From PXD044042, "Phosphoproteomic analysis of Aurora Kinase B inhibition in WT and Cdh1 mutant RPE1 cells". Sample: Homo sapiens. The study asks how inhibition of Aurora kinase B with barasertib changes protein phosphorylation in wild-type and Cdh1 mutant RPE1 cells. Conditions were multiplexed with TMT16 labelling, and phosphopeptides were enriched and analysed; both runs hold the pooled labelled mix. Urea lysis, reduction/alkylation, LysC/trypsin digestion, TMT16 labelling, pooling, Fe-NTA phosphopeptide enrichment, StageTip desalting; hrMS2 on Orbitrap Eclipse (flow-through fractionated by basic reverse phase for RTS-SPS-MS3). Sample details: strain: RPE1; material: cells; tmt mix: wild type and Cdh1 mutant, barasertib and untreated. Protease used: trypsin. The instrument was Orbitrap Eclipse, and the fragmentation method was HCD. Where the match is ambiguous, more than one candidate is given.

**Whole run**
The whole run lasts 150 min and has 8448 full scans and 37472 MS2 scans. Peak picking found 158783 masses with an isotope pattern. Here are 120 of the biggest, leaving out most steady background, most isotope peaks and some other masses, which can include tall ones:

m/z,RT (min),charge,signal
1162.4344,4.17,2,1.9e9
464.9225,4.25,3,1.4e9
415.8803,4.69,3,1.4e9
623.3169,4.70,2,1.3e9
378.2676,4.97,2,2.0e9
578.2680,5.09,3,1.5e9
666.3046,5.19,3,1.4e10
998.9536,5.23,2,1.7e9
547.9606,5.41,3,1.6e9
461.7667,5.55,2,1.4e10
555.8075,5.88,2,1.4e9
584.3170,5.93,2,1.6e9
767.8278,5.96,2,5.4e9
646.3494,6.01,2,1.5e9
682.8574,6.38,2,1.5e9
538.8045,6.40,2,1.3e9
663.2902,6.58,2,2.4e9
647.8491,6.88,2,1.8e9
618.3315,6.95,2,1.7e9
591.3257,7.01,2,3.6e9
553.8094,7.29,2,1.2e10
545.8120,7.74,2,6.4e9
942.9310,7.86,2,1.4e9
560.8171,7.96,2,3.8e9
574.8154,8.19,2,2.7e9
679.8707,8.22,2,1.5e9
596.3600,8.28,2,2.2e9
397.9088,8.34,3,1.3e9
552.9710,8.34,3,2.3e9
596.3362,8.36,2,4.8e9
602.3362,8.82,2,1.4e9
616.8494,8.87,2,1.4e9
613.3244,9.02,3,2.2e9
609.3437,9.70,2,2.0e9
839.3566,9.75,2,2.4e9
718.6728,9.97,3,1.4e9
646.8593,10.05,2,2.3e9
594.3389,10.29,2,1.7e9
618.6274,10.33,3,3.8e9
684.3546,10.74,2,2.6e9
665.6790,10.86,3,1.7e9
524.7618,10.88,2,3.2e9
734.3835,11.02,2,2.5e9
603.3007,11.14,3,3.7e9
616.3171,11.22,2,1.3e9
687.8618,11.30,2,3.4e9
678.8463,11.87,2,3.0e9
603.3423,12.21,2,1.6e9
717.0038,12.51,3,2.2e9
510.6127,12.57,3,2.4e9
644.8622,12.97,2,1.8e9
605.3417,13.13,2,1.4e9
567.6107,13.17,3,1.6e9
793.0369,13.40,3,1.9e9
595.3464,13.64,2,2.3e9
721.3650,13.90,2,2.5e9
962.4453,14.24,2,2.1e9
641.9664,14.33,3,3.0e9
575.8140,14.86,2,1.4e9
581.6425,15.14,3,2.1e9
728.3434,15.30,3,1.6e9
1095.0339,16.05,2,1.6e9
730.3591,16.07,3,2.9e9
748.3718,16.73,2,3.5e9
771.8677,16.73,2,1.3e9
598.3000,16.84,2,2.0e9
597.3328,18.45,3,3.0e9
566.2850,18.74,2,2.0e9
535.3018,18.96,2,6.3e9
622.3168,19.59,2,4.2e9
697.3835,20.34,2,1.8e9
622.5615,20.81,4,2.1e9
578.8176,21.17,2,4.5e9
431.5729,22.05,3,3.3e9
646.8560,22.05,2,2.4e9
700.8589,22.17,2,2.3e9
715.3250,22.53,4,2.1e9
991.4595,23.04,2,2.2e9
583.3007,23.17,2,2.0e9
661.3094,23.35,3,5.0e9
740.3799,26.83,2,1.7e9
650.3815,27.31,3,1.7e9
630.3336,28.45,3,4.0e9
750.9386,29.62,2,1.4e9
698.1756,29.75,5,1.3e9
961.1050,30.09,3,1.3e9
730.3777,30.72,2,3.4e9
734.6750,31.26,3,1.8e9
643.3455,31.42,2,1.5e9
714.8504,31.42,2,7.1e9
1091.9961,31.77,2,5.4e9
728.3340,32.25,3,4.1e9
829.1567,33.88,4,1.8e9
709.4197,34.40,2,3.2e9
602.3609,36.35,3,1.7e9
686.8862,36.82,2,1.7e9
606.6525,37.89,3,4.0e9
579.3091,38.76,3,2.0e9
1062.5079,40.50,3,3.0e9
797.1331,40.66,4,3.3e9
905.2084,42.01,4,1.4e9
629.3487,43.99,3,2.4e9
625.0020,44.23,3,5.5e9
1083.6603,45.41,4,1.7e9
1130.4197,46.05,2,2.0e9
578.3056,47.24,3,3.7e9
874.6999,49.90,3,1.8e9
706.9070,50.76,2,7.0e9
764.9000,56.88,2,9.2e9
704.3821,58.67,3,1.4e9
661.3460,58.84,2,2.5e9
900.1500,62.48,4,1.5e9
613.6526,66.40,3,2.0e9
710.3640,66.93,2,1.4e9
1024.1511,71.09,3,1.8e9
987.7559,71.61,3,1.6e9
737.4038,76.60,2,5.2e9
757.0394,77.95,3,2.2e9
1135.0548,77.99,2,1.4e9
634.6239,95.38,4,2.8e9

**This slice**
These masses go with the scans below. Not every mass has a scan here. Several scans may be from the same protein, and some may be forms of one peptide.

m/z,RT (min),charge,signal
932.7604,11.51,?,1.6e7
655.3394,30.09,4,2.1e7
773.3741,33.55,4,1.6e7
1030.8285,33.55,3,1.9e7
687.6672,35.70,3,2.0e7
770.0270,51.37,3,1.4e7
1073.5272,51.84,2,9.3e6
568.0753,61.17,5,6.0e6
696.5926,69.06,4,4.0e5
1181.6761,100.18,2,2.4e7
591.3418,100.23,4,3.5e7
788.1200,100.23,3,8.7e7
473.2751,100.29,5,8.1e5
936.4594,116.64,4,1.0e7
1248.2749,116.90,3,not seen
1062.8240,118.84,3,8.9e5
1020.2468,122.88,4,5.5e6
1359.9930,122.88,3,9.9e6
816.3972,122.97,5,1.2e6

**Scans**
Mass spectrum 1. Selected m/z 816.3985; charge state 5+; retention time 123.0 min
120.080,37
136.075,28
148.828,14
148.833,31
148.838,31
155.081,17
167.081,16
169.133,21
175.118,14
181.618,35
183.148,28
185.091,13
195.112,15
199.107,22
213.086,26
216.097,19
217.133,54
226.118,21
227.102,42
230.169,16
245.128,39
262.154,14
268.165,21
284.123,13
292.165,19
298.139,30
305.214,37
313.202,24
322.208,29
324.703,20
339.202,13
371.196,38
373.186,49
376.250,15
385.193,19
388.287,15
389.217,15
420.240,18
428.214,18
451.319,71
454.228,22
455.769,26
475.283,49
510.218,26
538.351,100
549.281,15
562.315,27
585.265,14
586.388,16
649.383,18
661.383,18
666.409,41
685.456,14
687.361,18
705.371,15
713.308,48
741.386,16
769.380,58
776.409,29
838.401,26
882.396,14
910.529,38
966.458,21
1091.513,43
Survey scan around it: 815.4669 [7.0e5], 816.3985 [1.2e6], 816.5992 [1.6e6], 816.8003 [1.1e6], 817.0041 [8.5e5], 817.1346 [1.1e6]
Suggested sequence: (tmtpro)-ST(ph)PVSQLGSADFPEAPDPFQPLGADSGDPFQSK(tmtpro)
Confidence in the match: toss-up
Other possibilities: (tmtpro)-S(ph)TPVSQLGSADFPEAPDPFQPLGADSGDPFQSK(tmtpro) (long shot)
Explained peaks for the leading candidate: 120.08 imm F, 216.10 int. GSA, 268.17 int. PLG, 284.12 int. APD, 298.14 int. PEA, 305.21 intact tag, 324.70 y3-H2O++, 339.20 int. QPL, 373.19 int. PFQ, 451.32 y1+, 454.23 int. PLGAD, 455.77 y5++, 475.28 b2-H3PO4+, 510.22 int. PEAPD, 538.35 y2+, 585.27 int. PDPFQ, 649.38 y3-NH3+, 666.41 y3+, 741.39 a4+, 769.38 b4+, 838.40 b5-H2O+, 910.53 y5+, 966.46 b6-H2O+

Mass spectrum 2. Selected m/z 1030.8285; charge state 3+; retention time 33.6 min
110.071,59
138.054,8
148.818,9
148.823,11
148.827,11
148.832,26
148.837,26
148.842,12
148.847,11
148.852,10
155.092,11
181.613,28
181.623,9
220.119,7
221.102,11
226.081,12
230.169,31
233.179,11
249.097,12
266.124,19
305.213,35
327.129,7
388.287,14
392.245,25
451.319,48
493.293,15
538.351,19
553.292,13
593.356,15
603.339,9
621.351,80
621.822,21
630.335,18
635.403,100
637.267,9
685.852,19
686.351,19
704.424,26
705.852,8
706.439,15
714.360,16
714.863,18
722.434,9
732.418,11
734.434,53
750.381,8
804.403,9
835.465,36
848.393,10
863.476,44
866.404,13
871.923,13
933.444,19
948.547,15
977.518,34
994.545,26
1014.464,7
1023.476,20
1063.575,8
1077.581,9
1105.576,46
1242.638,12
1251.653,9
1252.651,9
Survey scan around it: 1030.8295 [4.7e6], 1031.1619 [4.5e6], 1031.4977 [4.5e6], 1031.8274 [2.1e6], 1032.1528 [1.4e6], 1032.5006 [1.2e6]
Suggested sequence: (tmtpro)-STQIENQHQGAQDTSDLMS(ph)PSK(tmtpro)
Confidence in the match: near certain
Other possibilities: none
Explained peaks: 110.07 imm H, 266.12 int. QH, 305.21 intact tag, 392.25 b1+, 451.32 y1+, 493.29 b2+, 538.35 y2+, 593.36 a3+, 603.34 b3-H2O+, 621.35 b3+, 621.82 b8++, 635.40 y3+, 685.85 b9++, 686.35 b9++ 13C, 704.42 y4-H3PO4+, 705.85 b10-NH3++, 706.44 a4+, 714.36 b10++, 714.86 b10++ 13C, 734.43 b4+, 835.47 y5-H3PO4+, 863.48 b5+, 933.44 y5+, 948.55 y6-H3PO4+, 977.52 b6+, 1014.46 b16-NH3++, 1063.58 y7-H3PO4+, 1077.58 a7+, 1105.58 b7+, 1242.64 b8+, 1251.65 y9-H3PO4+, 1252.65 y9-H3PO4+ 13C

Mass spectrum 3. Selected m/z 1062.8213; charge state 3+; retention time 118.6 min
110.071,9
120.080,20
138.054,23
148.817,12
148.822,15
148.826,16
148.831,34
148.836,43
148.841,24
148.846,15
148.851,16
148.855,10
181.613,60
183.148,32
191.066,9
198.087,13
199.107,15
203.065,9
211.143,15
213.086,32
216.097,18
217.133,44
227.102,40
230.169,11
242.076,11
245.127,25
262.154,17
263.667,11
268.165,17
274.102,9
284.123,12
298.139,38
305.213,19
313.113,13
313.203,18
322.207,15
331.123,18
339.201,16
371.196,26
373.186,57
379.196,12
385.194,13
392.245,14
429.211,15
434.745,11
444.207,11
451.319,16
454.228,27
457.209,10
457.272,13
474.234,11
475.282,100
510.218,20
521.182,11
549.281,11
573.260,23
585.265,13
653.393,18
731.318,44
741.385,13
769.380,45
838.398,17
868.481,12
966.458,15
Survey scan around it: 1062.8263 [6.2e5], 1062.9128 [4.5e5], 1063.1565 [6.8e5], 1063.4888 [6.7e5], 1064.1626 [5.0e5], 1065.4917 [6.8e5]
Suggested sequence: (tmtpro)-ST(ph)PVSQLGSADFPEAPDPFQPLGADSGD
Confidence in the match: toss-up
Other possibilities: none
Explained peaks: 120.08 imm F, 191.07 y2+, 198.09 int. GSA-H2O, 216.10 int. GSA, 268.17 int. PLG, 274.10 int. SAD, 284.12 int. APD, 298.14 int. PEA, 305.21 intact tag, 331.12 int. GSAD, 339.20 int. QPL, 373.19 int. PFQ, 392.25 b1+, 454.23 int. PLGAD, 457.21 int. PDPF, 475.28 b2-H3PO4+, 510.22 int. PEAPD, 521.18 y6+, 573.26 b2+, 585.27 int. PDPFQ, 731.32 y8+, 741.39 a4+, 769.38 b4+, 838.40 b5-H2O+, 966.46 b6-H2O+

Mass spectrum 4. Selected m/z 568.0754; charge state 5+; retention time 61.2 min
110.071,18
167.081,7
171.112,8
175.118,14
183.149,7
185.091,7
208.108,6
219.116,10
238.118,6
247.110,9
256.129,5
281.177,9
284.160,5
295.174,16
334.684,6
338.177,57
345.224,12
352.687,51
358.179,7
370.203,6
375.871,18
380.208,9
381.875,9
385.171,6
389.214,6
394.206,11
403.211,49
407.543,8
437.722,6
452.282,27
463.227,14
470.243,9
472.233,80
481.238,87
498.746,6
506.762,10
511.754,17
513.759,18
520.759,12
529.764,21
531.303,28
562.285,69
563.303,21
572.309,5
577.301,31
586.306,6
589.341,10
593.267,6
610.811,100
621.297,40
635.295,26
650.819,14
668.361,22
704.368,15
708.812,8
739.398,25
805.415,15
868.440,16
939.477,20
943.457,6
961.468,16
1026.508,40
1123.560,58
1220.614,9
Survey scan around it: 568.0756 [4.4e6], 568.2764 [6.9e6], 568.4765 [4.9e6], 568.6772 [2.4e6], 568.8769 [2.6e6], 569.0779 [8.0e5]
Suggested sequence: (tmtpro)-FHDTS(ph)SPLM(ox)VTPPSAEAHWAVR
Confidence in the match: toss-up
Other possibilities: (tmtpro)-FHDTSS(ph)PLM(ox)VTPPSAEAHWAVR (long shot)
Explained peaks for the leading candidate: 110.07 imm H, 167.08 int. SP-H2O, 171.11 int. AV, 175.12 y1+, 185.09 int. SP, 219.12 int. M(ox)V-CO, 238.12 int. PSA-H2O, 247.11 int. M(ox)V, 256.13 int. PSA, 295.17 b2++, 334.68 y5++, 345.22 y3+, 352.69 b3++, 358.18 int. PLM(ox), 370.20 y6++, 385.17 int. PSAE, 394.21 b4-H2O++, 403.21 b4++, 407.54 y11+++, 437.72 b5-H3PO4++, 452.28 b1+, 470.24 y8++, 481.24 b6-H3PO4++, 513.76 y9++, 529.76 b7-H3PO4++, 531.30 y4+, 562.29 y10++, 586.31 b8-H3PO4++, 589.34 b2+, 593.27 int. PSAEAH, 610.81 y11++, 635.30 b8++, 668.36 y5+, 704.37 b3+, 708.81 b9++, 739.40 y6+, 805.42 b4+, 868.44 y7+, 939.48 y8+, 961.47 b6-H3PO4+, 1026.51 y9+, 1123.56 y10+, 1220.61 y11+

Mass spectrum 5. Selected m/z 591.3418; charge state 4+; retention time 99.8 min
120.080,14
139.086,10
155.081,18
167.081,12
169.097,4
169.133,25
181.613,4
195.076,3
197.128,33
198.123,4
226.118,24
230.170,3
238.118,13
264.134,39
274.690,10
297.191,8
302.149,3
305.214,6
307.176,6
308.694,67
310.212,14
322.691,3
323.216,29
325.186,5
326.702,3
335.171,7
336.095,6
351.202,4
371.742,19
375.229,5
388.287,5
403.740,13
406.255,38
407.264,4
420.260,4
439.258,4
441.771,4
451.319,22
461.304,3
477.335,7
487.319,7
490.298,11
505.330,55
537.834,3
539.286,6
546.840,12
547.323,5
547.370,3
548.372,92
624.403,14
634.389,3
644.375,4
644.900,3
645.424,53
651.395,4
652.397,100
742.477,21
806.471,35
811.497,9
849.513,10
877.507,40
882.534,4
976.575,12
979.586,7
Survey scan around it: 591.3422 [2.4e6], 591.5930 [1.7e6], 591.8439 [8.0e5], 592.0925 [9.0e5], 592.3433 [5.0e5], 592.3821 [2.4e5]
Suggested sequence: (tmtpro)-TVFPGAVPVLPAS(ph)PPPK(tmtpro)
Confidence in the match: near certain
Other possibilities: none
Explained peaks: 120.08 imm F, 155.08 int. PG, 169.10 int. PA, 169.13 int. VP-CO, 197.13 int. VP, 226.12 int. PGA, 274.69 y2++, 302.15 int. FPG, 305.21 intact tag, 310.21 int. PVL, 323.22 y3++, 325.19 int. PGAV, 336.10 int. PAS(ph), 371.74 y4++, 407.26 int. PVLP, 441.77 y6-H3PO4++, 451.32 y1+, 477.34 a2+, 487.32 b2-H2O+, 490.30 y7-H3PO4++, 505.33 b2+, 539.29 y7++, 546.84 y8-H3PO4++, 548.37 y2+, 624.40 a3+, 634.39 b3-H2O+, 644.90 y10-H3PO4++, 645.42 y3+, 652.40 b3+, 742.48 y4+, 806.47 b5+, 811.50 y5-H3PO4+, 849.51 a6+, 877.51 b6+, 882.53 y6-H3PO4+, 976.58 b7+, 979.59 y7-H3PO4+

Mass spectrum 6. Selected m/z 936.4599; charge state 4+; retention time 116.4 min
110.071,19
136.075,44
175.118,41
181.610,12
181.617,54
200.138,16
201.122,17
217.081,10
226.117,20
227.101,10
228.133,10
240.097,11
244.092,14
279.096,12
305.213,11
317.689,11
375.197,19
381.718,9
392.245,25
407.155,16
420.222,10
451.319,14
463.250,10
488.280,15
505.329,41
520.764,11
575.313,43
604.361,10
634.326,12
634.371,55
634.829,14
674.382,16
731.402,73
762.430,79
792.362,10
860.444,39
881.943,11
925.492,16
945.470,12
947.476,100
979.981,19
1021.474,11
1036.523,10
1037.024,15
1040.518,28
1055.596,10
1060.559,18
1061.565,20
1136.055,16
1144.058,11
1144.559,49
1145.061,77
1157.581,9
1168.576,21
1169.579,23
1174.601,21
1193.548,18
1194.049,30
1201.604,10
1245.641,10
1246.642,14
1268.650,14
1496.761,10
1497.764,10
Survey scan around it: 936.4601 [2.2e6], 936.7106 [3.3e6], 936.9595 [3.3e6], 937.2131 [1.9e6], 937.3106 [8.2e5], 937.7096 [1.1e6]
Suggested sequence: (tmtpro)-SLEQYDQVLDGAHGAS(ph)LTDLANLSEGVSLAER
Confidence in the match: likely
Other possibilities: (tmtpro)-SLEQYDQVLDGAHGASLT(ph)DLANLSEGVSLAER (long shot)
Explained peaks for the leading candidate: 110.07 imm H, 136.08 imm Y, 175.12 y1+, 200.14 int. QV-CO, 201.12 int. LS, 217.08 int. TD, 228.13 int. QV, 244.09 int. DQ, 279.10 int. YD, 305.21 intact tag, 375.20 y3+, 392.25 b1+, 407.16 int. QYD, 488.28 y4+, 505.33 b2+, 575.31 y5+, 634.37 b3+, 674.38 y6+, 731.40 y7+, 762.43 b4+, 860.44 y8+, 925.49 b5+, 947.48 y9+, 1040.52 b6+, 1060.56 y10+, 1061.57 y10+ 13C, 1144.06 b19-H3PO4++, 1157.58 y11-NH3+, 1168.58 b7+, 1169.58 b7+ 13C, 1174.60 y11+, 1245.64 y12+, 1246.64 y12+ 13C

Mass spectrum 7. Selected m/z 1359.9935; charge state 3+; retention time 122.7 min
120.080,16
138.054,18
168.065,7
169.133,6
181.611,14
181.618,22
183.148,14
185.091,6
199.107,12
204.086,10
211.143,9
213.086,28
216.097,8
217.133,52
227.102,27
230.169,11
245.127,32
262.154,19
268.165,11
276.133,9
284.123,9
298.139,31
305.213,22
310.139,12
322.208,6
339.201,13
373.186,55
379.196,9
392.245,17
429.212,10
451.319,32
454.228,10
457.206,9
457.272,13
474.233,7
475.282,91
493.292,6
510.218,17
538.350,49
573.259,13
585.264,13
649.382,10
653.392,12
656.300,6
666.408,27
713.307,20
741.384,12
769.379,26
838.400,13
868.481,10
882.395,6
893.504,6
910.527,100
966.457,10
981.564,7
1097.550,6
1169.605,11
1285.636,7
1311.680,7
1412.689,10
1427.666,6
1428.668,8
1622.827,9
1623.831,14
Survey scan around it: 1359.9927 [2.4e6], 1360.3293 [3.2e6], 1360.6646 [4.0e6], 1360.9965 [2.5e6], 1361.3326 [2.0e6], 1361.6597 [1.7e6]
Suggested sequence: (tmtpro)-ST(ph)PVSQLGSADFPEAPDPFQPLGADSGDPFQSK(tmtpro)
Confidence in the match: very likely
Other possibilities: none
Explained peaks: 120.08 imm F, 183.15 int. PL-CO, 185.09 int. PD-CO, 199.11 int. PE-CO, 211.14 int. PL, 213.09 int. PD, 216.10 int. SQ, 217.13 int. FP-CO, 227.10 int. PE, 245.13 int. FP, 268.17 int. PLG, 276.13 int. FQ, 284.12 int. APD, 298.14 int. PEA, 305.21 intact tag, 310.14 int. PDP, 339.20 int. QPL, 373.19 int. PFQ, 392.25 b1+, 451.32 y1+, 454.23 int. PLGAD, 457.21 int. PDPF, 475.28 b2-H3PO4+, 510.22 int. PEAPD, 538.35 y2+, 573.26 b2+, 585.26 int. PDPFQ, 649.38 y3-NH3+, 666.41 y3+, 741.38 a4+, 769.38 b4+, 838.40 b5-H2O+, 893.50 y5-NH3+, 910.53 y5+, 966.46 b6-H2O+, 1097.55 b7+, 1169.61 y8+, 1412.69 y11+, 1427.67 b11+, 1428.67 b11+ 13C, 1622.83 y13+, 1623.83 y13+ 13C

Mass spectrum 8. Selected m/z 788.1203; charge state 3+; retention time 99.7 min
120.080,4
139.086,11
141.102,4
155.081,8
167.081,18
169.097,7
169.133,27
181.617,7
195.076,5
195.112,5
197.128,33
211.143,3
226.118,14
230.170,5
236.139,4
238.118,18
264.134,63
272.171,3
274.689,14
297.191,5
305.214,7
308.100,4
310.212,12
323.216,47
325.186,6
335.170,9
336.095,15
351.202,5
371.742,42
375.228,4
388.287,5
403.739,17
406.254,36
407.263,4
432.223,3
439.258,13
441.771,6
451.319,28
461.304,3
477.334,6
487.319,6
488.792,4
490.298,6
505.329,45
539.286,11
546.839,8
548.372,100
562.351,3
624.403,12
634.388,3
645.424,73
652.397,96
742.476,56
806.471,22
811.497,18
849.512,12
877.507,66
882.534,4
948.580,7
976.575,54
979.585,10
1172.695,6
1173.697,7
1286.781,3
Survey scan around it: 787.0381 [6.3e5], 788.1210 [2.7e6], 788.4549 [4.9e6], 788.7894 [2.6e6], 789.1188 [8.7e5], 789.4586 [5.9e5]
The same neutral mass as scan 5, at another charge and at about the same time. Shared peaks include that scan's y1+, y2+, y2++, y3+, y3++, y4+, y4++ and y7++.
Suggested sequence: (tmtpro)-TVFPGAVPVLPAS(ph)PPPK(tmtpro)
Confidence in the match: near certain
Other possibilities: none
Explained peaks: 120.08 imm F, 141.10 int. PA-CO, 155.08 int. PG, 169.10 int. PA, 169.13 int. VP-CO, 195.11 int. PP, 197.13 int. VP, 211.14 int. LP, 226.12 int. PGA, 274.69 y2++, 305.21 intact tag, 310.21 int. PVL, 323.22 y3++, 325.19 int. PGAV, 336.10 int. PAS(ph), 371.74 y4++, 407.26 int. PVLP, 441.77 y6-H3PO4++, 451.32 y1+, 477.33 a2+, 487.32 b2-H2O+, 490.30 y7-H3PO4++, 505.33 b2+, 539.29 y7++, 546.84 y8-H3PO4++, 548.37 y2+, 624.40 a3+, 634.39 b3-H2O+, 645.42 y3+, 652.40 b3+, 742.48 y4+, 806.47 b5+, 811.50 y5-H3PO4+, 849.51 a6+, 877.51 b6+, 882.53 y6-H3PO4+, 948.58 a7+, 976.58 b7+, 979.59 y7-H3PO4+, 1172.70 b9+, 1173.70 b9+ 13C

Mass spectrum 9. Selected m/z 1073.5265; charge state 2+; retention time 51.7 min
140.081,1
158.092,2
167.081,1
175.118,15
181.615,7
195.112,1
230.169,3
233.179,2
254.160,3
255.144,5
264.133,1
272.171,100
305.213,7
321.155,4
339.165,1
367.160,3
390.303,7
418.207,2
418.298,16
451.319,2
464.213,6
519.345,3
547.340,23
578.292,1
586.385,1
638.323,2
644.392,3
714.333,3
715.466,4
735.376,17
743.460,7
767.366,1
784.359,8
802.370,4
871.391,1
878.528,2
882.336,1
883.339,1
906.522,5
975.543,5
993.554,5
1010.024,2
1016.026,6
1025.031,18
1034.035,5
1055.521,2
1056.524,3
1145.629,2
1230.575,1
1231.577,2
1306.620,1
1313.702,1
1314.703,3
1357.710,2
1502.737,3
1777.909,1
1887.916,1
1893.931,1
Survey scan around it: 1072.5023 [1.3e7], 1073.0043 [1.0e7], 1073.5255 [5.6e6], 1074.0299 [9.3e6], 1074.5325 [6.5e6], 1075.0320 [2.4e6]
Suggested sequence: (tmtpro)-LEPVYSPPGS(ph)PPPGDPR
Confidence in the match: near certain
Other possibilities: none
Explained peaks: 158.09 y1-NH3+, 175.12 y1+, 195.11 int. PP, 254.16 y2-H2O+, 255.14 y2-NH3+, 272.17 y2+, 305.21 intact tag, 339.17 int. SPPG, 367.16 int. PPGD, 390.30 a1+, 418.30 b1+, 464.21 int. PPPGD, 519.35 a2+, 547.34 b2+, 638.32 y6+, 644.39 b3+, 715.47 a4+, 735.38 y7+, 743.46 b4+, 878.53 a5+, 906.52 b5+, 975.54 b6-H2O+, 993.55 b6+, 1055.52 y11-H3PO4+, 1313.70 b10-H3PO4+

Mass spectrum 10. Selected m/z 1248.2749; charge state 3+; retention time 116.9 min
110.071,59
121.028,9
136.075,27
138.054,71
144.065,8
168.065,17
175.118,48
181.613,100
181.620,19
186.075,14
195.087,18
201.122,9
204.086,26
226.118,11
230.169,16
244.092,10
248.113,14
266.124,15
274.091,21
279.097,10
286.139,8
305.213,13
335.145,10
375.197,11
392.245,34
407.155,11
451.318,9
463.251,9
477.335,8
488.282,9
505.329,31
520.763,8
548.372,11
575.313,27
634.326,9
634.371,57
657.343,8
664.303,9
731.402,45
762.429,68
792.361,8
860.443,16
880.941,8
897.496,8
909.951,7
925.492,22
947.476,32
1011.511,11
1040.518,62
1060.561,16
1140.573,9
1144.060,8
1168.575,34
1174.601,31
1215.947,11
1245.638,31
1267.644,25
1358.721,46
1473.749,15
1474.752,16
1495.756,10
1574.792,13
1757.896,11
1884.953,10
Suggested sequence: (tmtpro)-SLEQYDQVLDGAHGAS(ph)LTDLANLSEGVSLAER
Confidence in the match: very likely
Other possibilities: none
Explained peaks: 110.07 imm H, 136.08 imm Y, 175.12 y1+, 195.09 int. HG, 201.12 int. LS, 244.09 int. DQ, 266.12 int. GAH, 279.10 int. YD, 286.14 int. LDG, 305.21 intact tag, 375.20 y3+, 392.25 b1+, 407.16 int. QYD, 477.34 a2+, 488.28 y4+, 505.33 b2+, 575.31 y5+, 634.37 b3+, 731.40 y7+, 762.43 b4+, 860.44 y8+, 880.94 b13++, 897.50 a5+, 925.49 b5+, 947.48 y9+, 1011.51 y20-H3PO4++, 1040.52 b6+, 1060.56 y10+, 1144.06 b19-H3PO4++, 1168.58 b7+, 1174.60 y11+, 1245.64 y12+, 1267.64 b8+, 1358.72 y13+, 1473.75 y14+, 1474.75 y14+ 13C, 1495.76 b10+, 1574.79 y15+, 1884.95 y19-H3PO4+

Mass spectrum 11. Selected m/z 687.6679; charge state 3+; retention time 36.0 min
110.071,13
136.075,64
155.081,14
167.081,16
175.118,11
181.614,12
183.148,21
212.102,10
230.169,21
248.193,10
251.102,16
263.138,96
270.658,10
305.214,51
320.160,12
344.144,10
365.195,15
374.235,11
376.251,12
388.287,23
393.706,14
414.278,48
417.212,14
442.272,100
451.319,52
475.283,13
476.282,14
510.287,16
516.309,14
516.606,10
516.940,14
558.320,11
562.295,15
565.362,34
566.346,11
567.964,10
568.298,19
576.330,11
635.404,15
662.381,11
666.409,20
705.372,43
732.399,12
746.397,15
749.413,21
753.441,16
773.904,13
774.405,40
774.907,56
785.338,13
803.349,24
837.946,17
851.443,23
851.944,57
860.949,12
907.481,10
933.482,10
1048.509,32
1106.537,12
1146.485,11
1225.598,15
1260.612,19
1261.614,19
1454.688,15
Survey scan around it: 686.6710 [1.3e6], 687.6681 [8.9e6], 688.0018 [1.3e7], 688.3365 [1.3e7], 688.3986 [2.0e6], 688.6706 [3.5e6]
Suggested sequence: no peptide assigned

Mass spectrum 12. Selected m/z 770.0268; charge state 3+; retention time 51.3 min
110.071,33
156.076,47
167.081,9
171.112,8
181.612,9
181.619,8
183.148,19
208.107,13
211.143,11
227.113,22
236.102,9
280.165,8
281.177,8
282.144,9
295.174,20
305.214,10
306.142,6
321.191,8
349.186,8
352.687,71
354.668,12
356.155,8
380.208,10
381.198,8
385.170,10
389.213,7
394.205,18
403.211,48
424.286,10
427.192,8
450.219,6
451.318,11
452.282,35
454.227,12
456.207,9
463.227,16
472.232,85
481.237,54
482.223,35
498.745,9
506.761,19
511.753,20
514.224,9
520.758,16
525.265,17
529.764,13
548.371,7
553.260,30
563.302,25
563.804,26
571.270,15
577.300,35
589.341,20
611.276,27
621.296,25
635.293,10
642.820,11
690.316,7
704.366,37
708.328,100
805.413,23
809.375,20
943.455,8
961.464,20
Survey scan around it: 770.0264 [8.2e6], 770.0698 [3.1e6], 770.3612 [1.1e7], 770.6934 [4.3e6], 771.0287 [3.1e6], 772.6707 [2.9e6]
Suggested sequence: (tmtpro)-FHDTSS(ph)PLMVTPPSAEAH
Confidence in the match: likely
Other possibilities: (tmtpro)-FHDTS(ph)SPLMVTPPSAEAH (long shot)
Explained peaks for the leading candidate: 110.07 imm H, 156.08 y1+, 183.15 int. PL-CO, 211.14 int. PL, 227.11 y2+, 282.14 int. PPS, 295.17 b2++, 305.21 intact tag, 306.14 y6++, 352.69 b3++, 354.67 y7++, 356.16 y3+, 385.17 int. PSAE, 394.21 b4-H2O++, 403.21 b4++, 424.29 a1+, 427.19 y4+, 452.28 b1+, 456.21 int. PSAEA, 481.24 b6-H3PO4++, 482.22 int. PPSAE, 514.22 y5+, 529.76 b7-H3PO4++, 553.26 int. PPSAEA, 589.34 b2+, 611.28 y6+, 635.29 b8++, 690.32 y7-H2O+, 704.37 b3+, 708.33 y7+, 805.41 b4+, 809.38 y8+, 961.46 b6-H3PO4+

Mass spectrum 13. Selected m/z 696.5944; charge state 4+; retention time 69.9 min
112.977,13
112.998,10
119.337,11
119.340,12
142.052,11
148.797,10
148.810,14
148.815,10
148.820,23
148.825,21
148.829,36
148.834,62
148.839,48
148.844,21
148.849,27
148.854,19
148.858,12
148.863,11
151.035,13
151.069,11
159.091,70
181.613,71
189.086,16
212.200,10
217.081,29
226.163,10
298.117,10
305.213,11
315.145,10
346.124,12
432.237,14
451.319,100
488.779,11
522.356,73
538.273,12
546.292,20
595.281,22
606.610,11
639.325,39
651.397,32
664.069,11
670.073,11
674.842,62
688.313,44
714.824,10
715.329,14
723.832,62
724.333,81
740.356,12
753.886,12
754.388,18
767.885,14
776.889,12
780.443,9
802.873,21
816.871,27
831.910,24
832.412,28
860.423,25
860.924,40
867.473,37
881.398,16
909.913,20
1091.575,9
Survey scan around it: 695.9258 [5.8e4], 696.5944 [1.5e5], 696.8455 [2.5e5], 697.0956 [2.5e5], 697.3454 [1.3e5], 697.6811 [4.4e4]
Suggested sequence: (tmtpro)-EGRFS(ph)LDGEAWQGVSEEAK(tmtpro)
Confidence in the match: near certain
Other possibilities: none
Explained peaks: 159.09 imm W, 189.09 int. SE-CO, 217.08 int. SE, 226.16 y1++, 305.21 intact tag, 315.15 int. WQ, 346.12 int. SEE, 432.24 b5-H3PO4++, 451.32 y1+, 488.78 b6-H3PO4++, 522.36 y2+, 546.29 b7-H3PO4++, 595.28 b7++, 639.33 b9-H3PO4++, 651.40 y3+, 674.84 b10-H3PO4++, 688.31 b9++, 714.82 b10-H2O++, 715.33 b10-H2O++ 13C, 723.83 b10++, 724.33 b10++ 13C, 767.89 b11-H3PO4++, 780.44 y4+, 816.87 b11++, 831.91 b12-H3PO4++, 832.41 b12-H3PO4++ 13C, 860.42 b13-H3PO4++, 860.92 b13-H3PO4++ 13C, 867.47 y5+, 1091.58 b7-H3PO4+

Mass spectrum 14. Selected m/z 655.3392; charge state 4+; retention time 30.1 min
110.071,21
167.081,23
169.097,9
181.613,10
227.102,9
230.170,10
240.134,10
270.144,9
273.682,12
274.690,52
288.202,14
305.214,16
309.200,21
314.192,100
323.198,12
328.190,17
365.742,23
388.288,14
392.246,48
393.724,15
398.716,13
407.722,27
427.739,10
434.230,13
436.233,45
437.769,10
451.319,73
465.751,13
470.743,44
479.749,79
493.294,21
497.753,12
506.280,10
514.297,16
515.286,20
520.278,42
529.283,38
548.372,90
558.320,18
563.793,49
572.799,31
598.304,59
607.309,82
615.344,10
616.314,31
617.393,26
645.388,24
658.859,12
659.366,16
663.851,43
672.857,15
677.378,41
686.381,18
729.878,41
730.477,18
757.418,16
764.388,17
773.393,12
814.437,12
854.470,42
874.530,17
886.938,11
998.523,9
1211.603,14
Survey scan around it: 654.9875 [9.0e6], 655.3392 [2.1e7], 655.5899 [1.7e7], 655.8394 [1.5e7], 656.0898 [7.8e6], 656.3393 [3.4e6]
Suggested sequence: (tmtpro)-STPSHGSVSSLNSTGSLS(ph)PK(tmtpro)
Confidence in the match: near certain
Other possibilities: none
Explained peaks: 110.07 imm H, 274.69 y2++, 305.21 intact tag, 309.20 y3-H3PO4++, 365.74 y4-H3PO4++, 392.25 b1+, 398.72 b5-H2O++, 407.72 b5++, 436.23 b6++, 437.77 y6-H3PO4++, 451.32 y1+, 470.74 b7-H2O++, 479.75 b7++, 493.29 b2+, 520.28 b8-H2O++, 529.28 b8++, 548.37 y2+, 563.79 b9-H2O++, 572.80 b9++, 607.31 b10-H2O++, 616.31 b10++, 617.39 y3-H3PO4+, 659.37 b4-H2O+, 663.85 b11-H2O++, 672.86 b11++, 677.38 b4+, 729.88 b12++, 730.48 y4-H3PO4+, 764.39 b13-H2O++, 773.39 b13++, 814.44 b5+, 874.53 y6-H3PO4+, 886.94 b16-H2O++

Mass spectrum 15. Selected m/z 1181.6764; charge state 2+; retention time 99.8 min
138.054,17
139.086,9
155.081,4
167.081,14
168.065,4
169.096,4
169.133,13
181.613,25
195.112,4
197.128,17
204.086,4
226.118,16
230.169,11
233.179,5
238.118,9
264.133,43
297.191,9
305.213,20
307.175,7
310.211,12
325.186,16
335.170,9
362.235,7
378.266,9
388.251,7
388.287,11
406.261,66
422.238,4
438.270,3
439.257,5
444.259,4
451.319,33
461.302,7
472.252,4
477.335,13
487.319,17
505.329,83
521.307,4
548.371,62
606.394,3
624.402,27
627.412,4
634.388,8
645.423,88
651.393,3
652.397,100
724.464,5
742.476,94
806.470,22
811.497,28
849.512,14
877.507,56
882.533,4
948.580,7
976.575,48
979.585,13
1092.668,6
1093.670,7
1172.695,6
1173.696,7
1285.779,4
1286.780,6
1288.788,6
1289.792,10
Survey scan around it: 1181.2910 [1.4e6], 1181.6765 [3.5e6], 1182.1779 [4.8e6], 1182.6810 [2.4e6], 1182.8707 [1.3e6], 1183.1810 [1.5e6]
Same neutral mass as scan 5, in a different charge state and at about the same time. The peaks in common include that scan's b3+, b5+, b6+, b7+, y1+, y2+, y3+ and y4+.
Suggested sequence: (tmtpro)-TVFPGAVPVLPAS(ph)PPPK(tmtpro)
Confidence in the match: near certain
Other possibilities: none
Explained peaks: 155.08 int. PG, 169.10 int. PA, 169.13 int. VP-CO, 195.11 int. PP, 197.13 int. VP, 226.12 int. PGA, 305.21 intact tag, 310.21 int. PVL, 325.19 int. PGAV, 378.27 a1+, 406.26 b1+, 422.24 int. PGAVP, 451.32 y1+, 477.34 a2+, 487.32 b2-H2O+, 505.33 b2+, 521.31 int. PGAVPV, 548.37 y2+, 624.40 a3+, 627.41 y3-H2O+, 634.39 b3-H2O+, 645.42 y3+, 652.40 b3+, 724.46 y4-H2O+, 742.48 y4+, 806.47 b5+, 811.50 y5-H3PO4+, 849.51 a6+, 877.51 b6+, 882.53 y6-H3PO4+, 948.58 a7+, 976.58 b7+, 979.59 y7-H3PO4+, 1092.67 y8-H3PO4+, 1093.67 y8-H3PO4+ 13C, 1172.70 b9+, 1173.70 b9+ 13C, 1285.78 b10+, 1286.78 b10+ 13C, 1288.79 y10-H3PO4+, 1289.79 y10-H3PO4+ 13C

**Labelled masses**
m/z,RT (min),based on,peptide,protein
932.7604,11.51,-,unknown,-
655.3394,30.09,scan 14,(tmtpro)-STPSHGSVSSLNSTGSLS(ph)PK(tmtpro),EPS15L1
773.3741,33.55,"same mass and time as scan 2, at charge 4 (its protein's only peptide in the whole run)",(tmtpro)-STQIENQHQGAQDTSDLMS(ph)PSK(tmtpro),INTS10 (rests on one peptide)
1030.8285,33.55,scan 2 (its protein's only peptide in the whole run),(tmtpro)-STQIENQHQGAQDTSDLMS(ph)PSK(tmtpro),INTS10 (rests on one peptide)
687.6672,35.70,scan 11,unknown,-
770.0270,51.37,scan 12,(tmtpro)-FHDTSS(ph)PLMVTPPSAEAH (site uncertain),EPS15L1
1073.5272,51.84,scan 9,(tmtpro)-LEPVYSPPGS(ph)PPPGDPR,RPS6KA4
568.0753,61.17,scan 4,(tmtpro)-FHDTS(ph)SPLM(ox)VTPPSAEAHWAVR (site uncertain),EPS15L1
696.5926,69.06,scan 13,(tmtpro)-EGRFS(ph)LDGEAWQGVSEEAK(tmtpro),RPS6KA4
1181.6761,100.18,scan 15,(tmtpro)-TVFPGAVPVLPAS(ph)PPPK(tmtpro),EPS15L1
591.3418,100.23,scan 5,(tmtpro)-TVFPGAVPVLPAS(ph)PPPK(tmtpro),EPS15L1
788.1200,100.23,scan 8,(tmtpro)-TVFPGAVPVLPAS(ph)PPPK(tmtpro),EPS15L1
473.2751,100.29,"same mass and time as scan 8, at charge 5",(tmtpro)-TVFPGAVPVLPAS(ph)PPPK(tmtpro),EPS15L1
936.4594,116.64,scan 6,(tmtpro)-SLEQYDQVLDGAHGAS(ph)LTDLANLSEGVSLAER (site uncertain),EPS15L1
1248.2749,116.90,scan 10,(tmtpro)-SLEQYDQVLDGAHGAS(ph)LTDLANLSEGVSLAER,EPS15L1
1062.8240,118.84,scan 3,(tmtpro)-ST(ph)PVSQLGSADFPEAPDPFQPLGADSGD (uncertain),"EPS15L1, if the peptide is right"
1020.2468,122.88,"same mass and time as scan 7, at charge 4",(tmtpro)-ST(ph)PVSQLGSADFPEAPDPFQPLGADSGDPFQSK(tmtpro),EPS15L1
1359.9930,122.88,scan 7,(tmtpro)-ST(ph)PVSQLGSADFPEAPDPFQPLGADSGDPFQSK(tmtpro),EPS15L1
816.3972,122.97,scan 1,(tmtpro)-ST(ph)PVSQLGSADFPEAPDPFQPLGADSGDPFQSK(tmtpro) (uncertain),"EPS15L1, if the peptide is right"

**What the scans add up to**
- Scans 4, 5, 6, 7, 8, 10, 12, 14 and 15: 6 peptides of Epidermal growth factor receptor substrate 15-like 1 (EPS15L1, Q9UBC2). These scans cover residues 103-124, 217-233, 238-257, 560-591 and 796-828 of its 864 residues. Scans 1 and 3 may belong here too.
- Scans 9 and 13: 2 peptides of Ribosomal protein S6 kinase alpha-4 (RPS6KA4, O75676). These scans cover residues 338-354 and 630-648 of its 772 residues.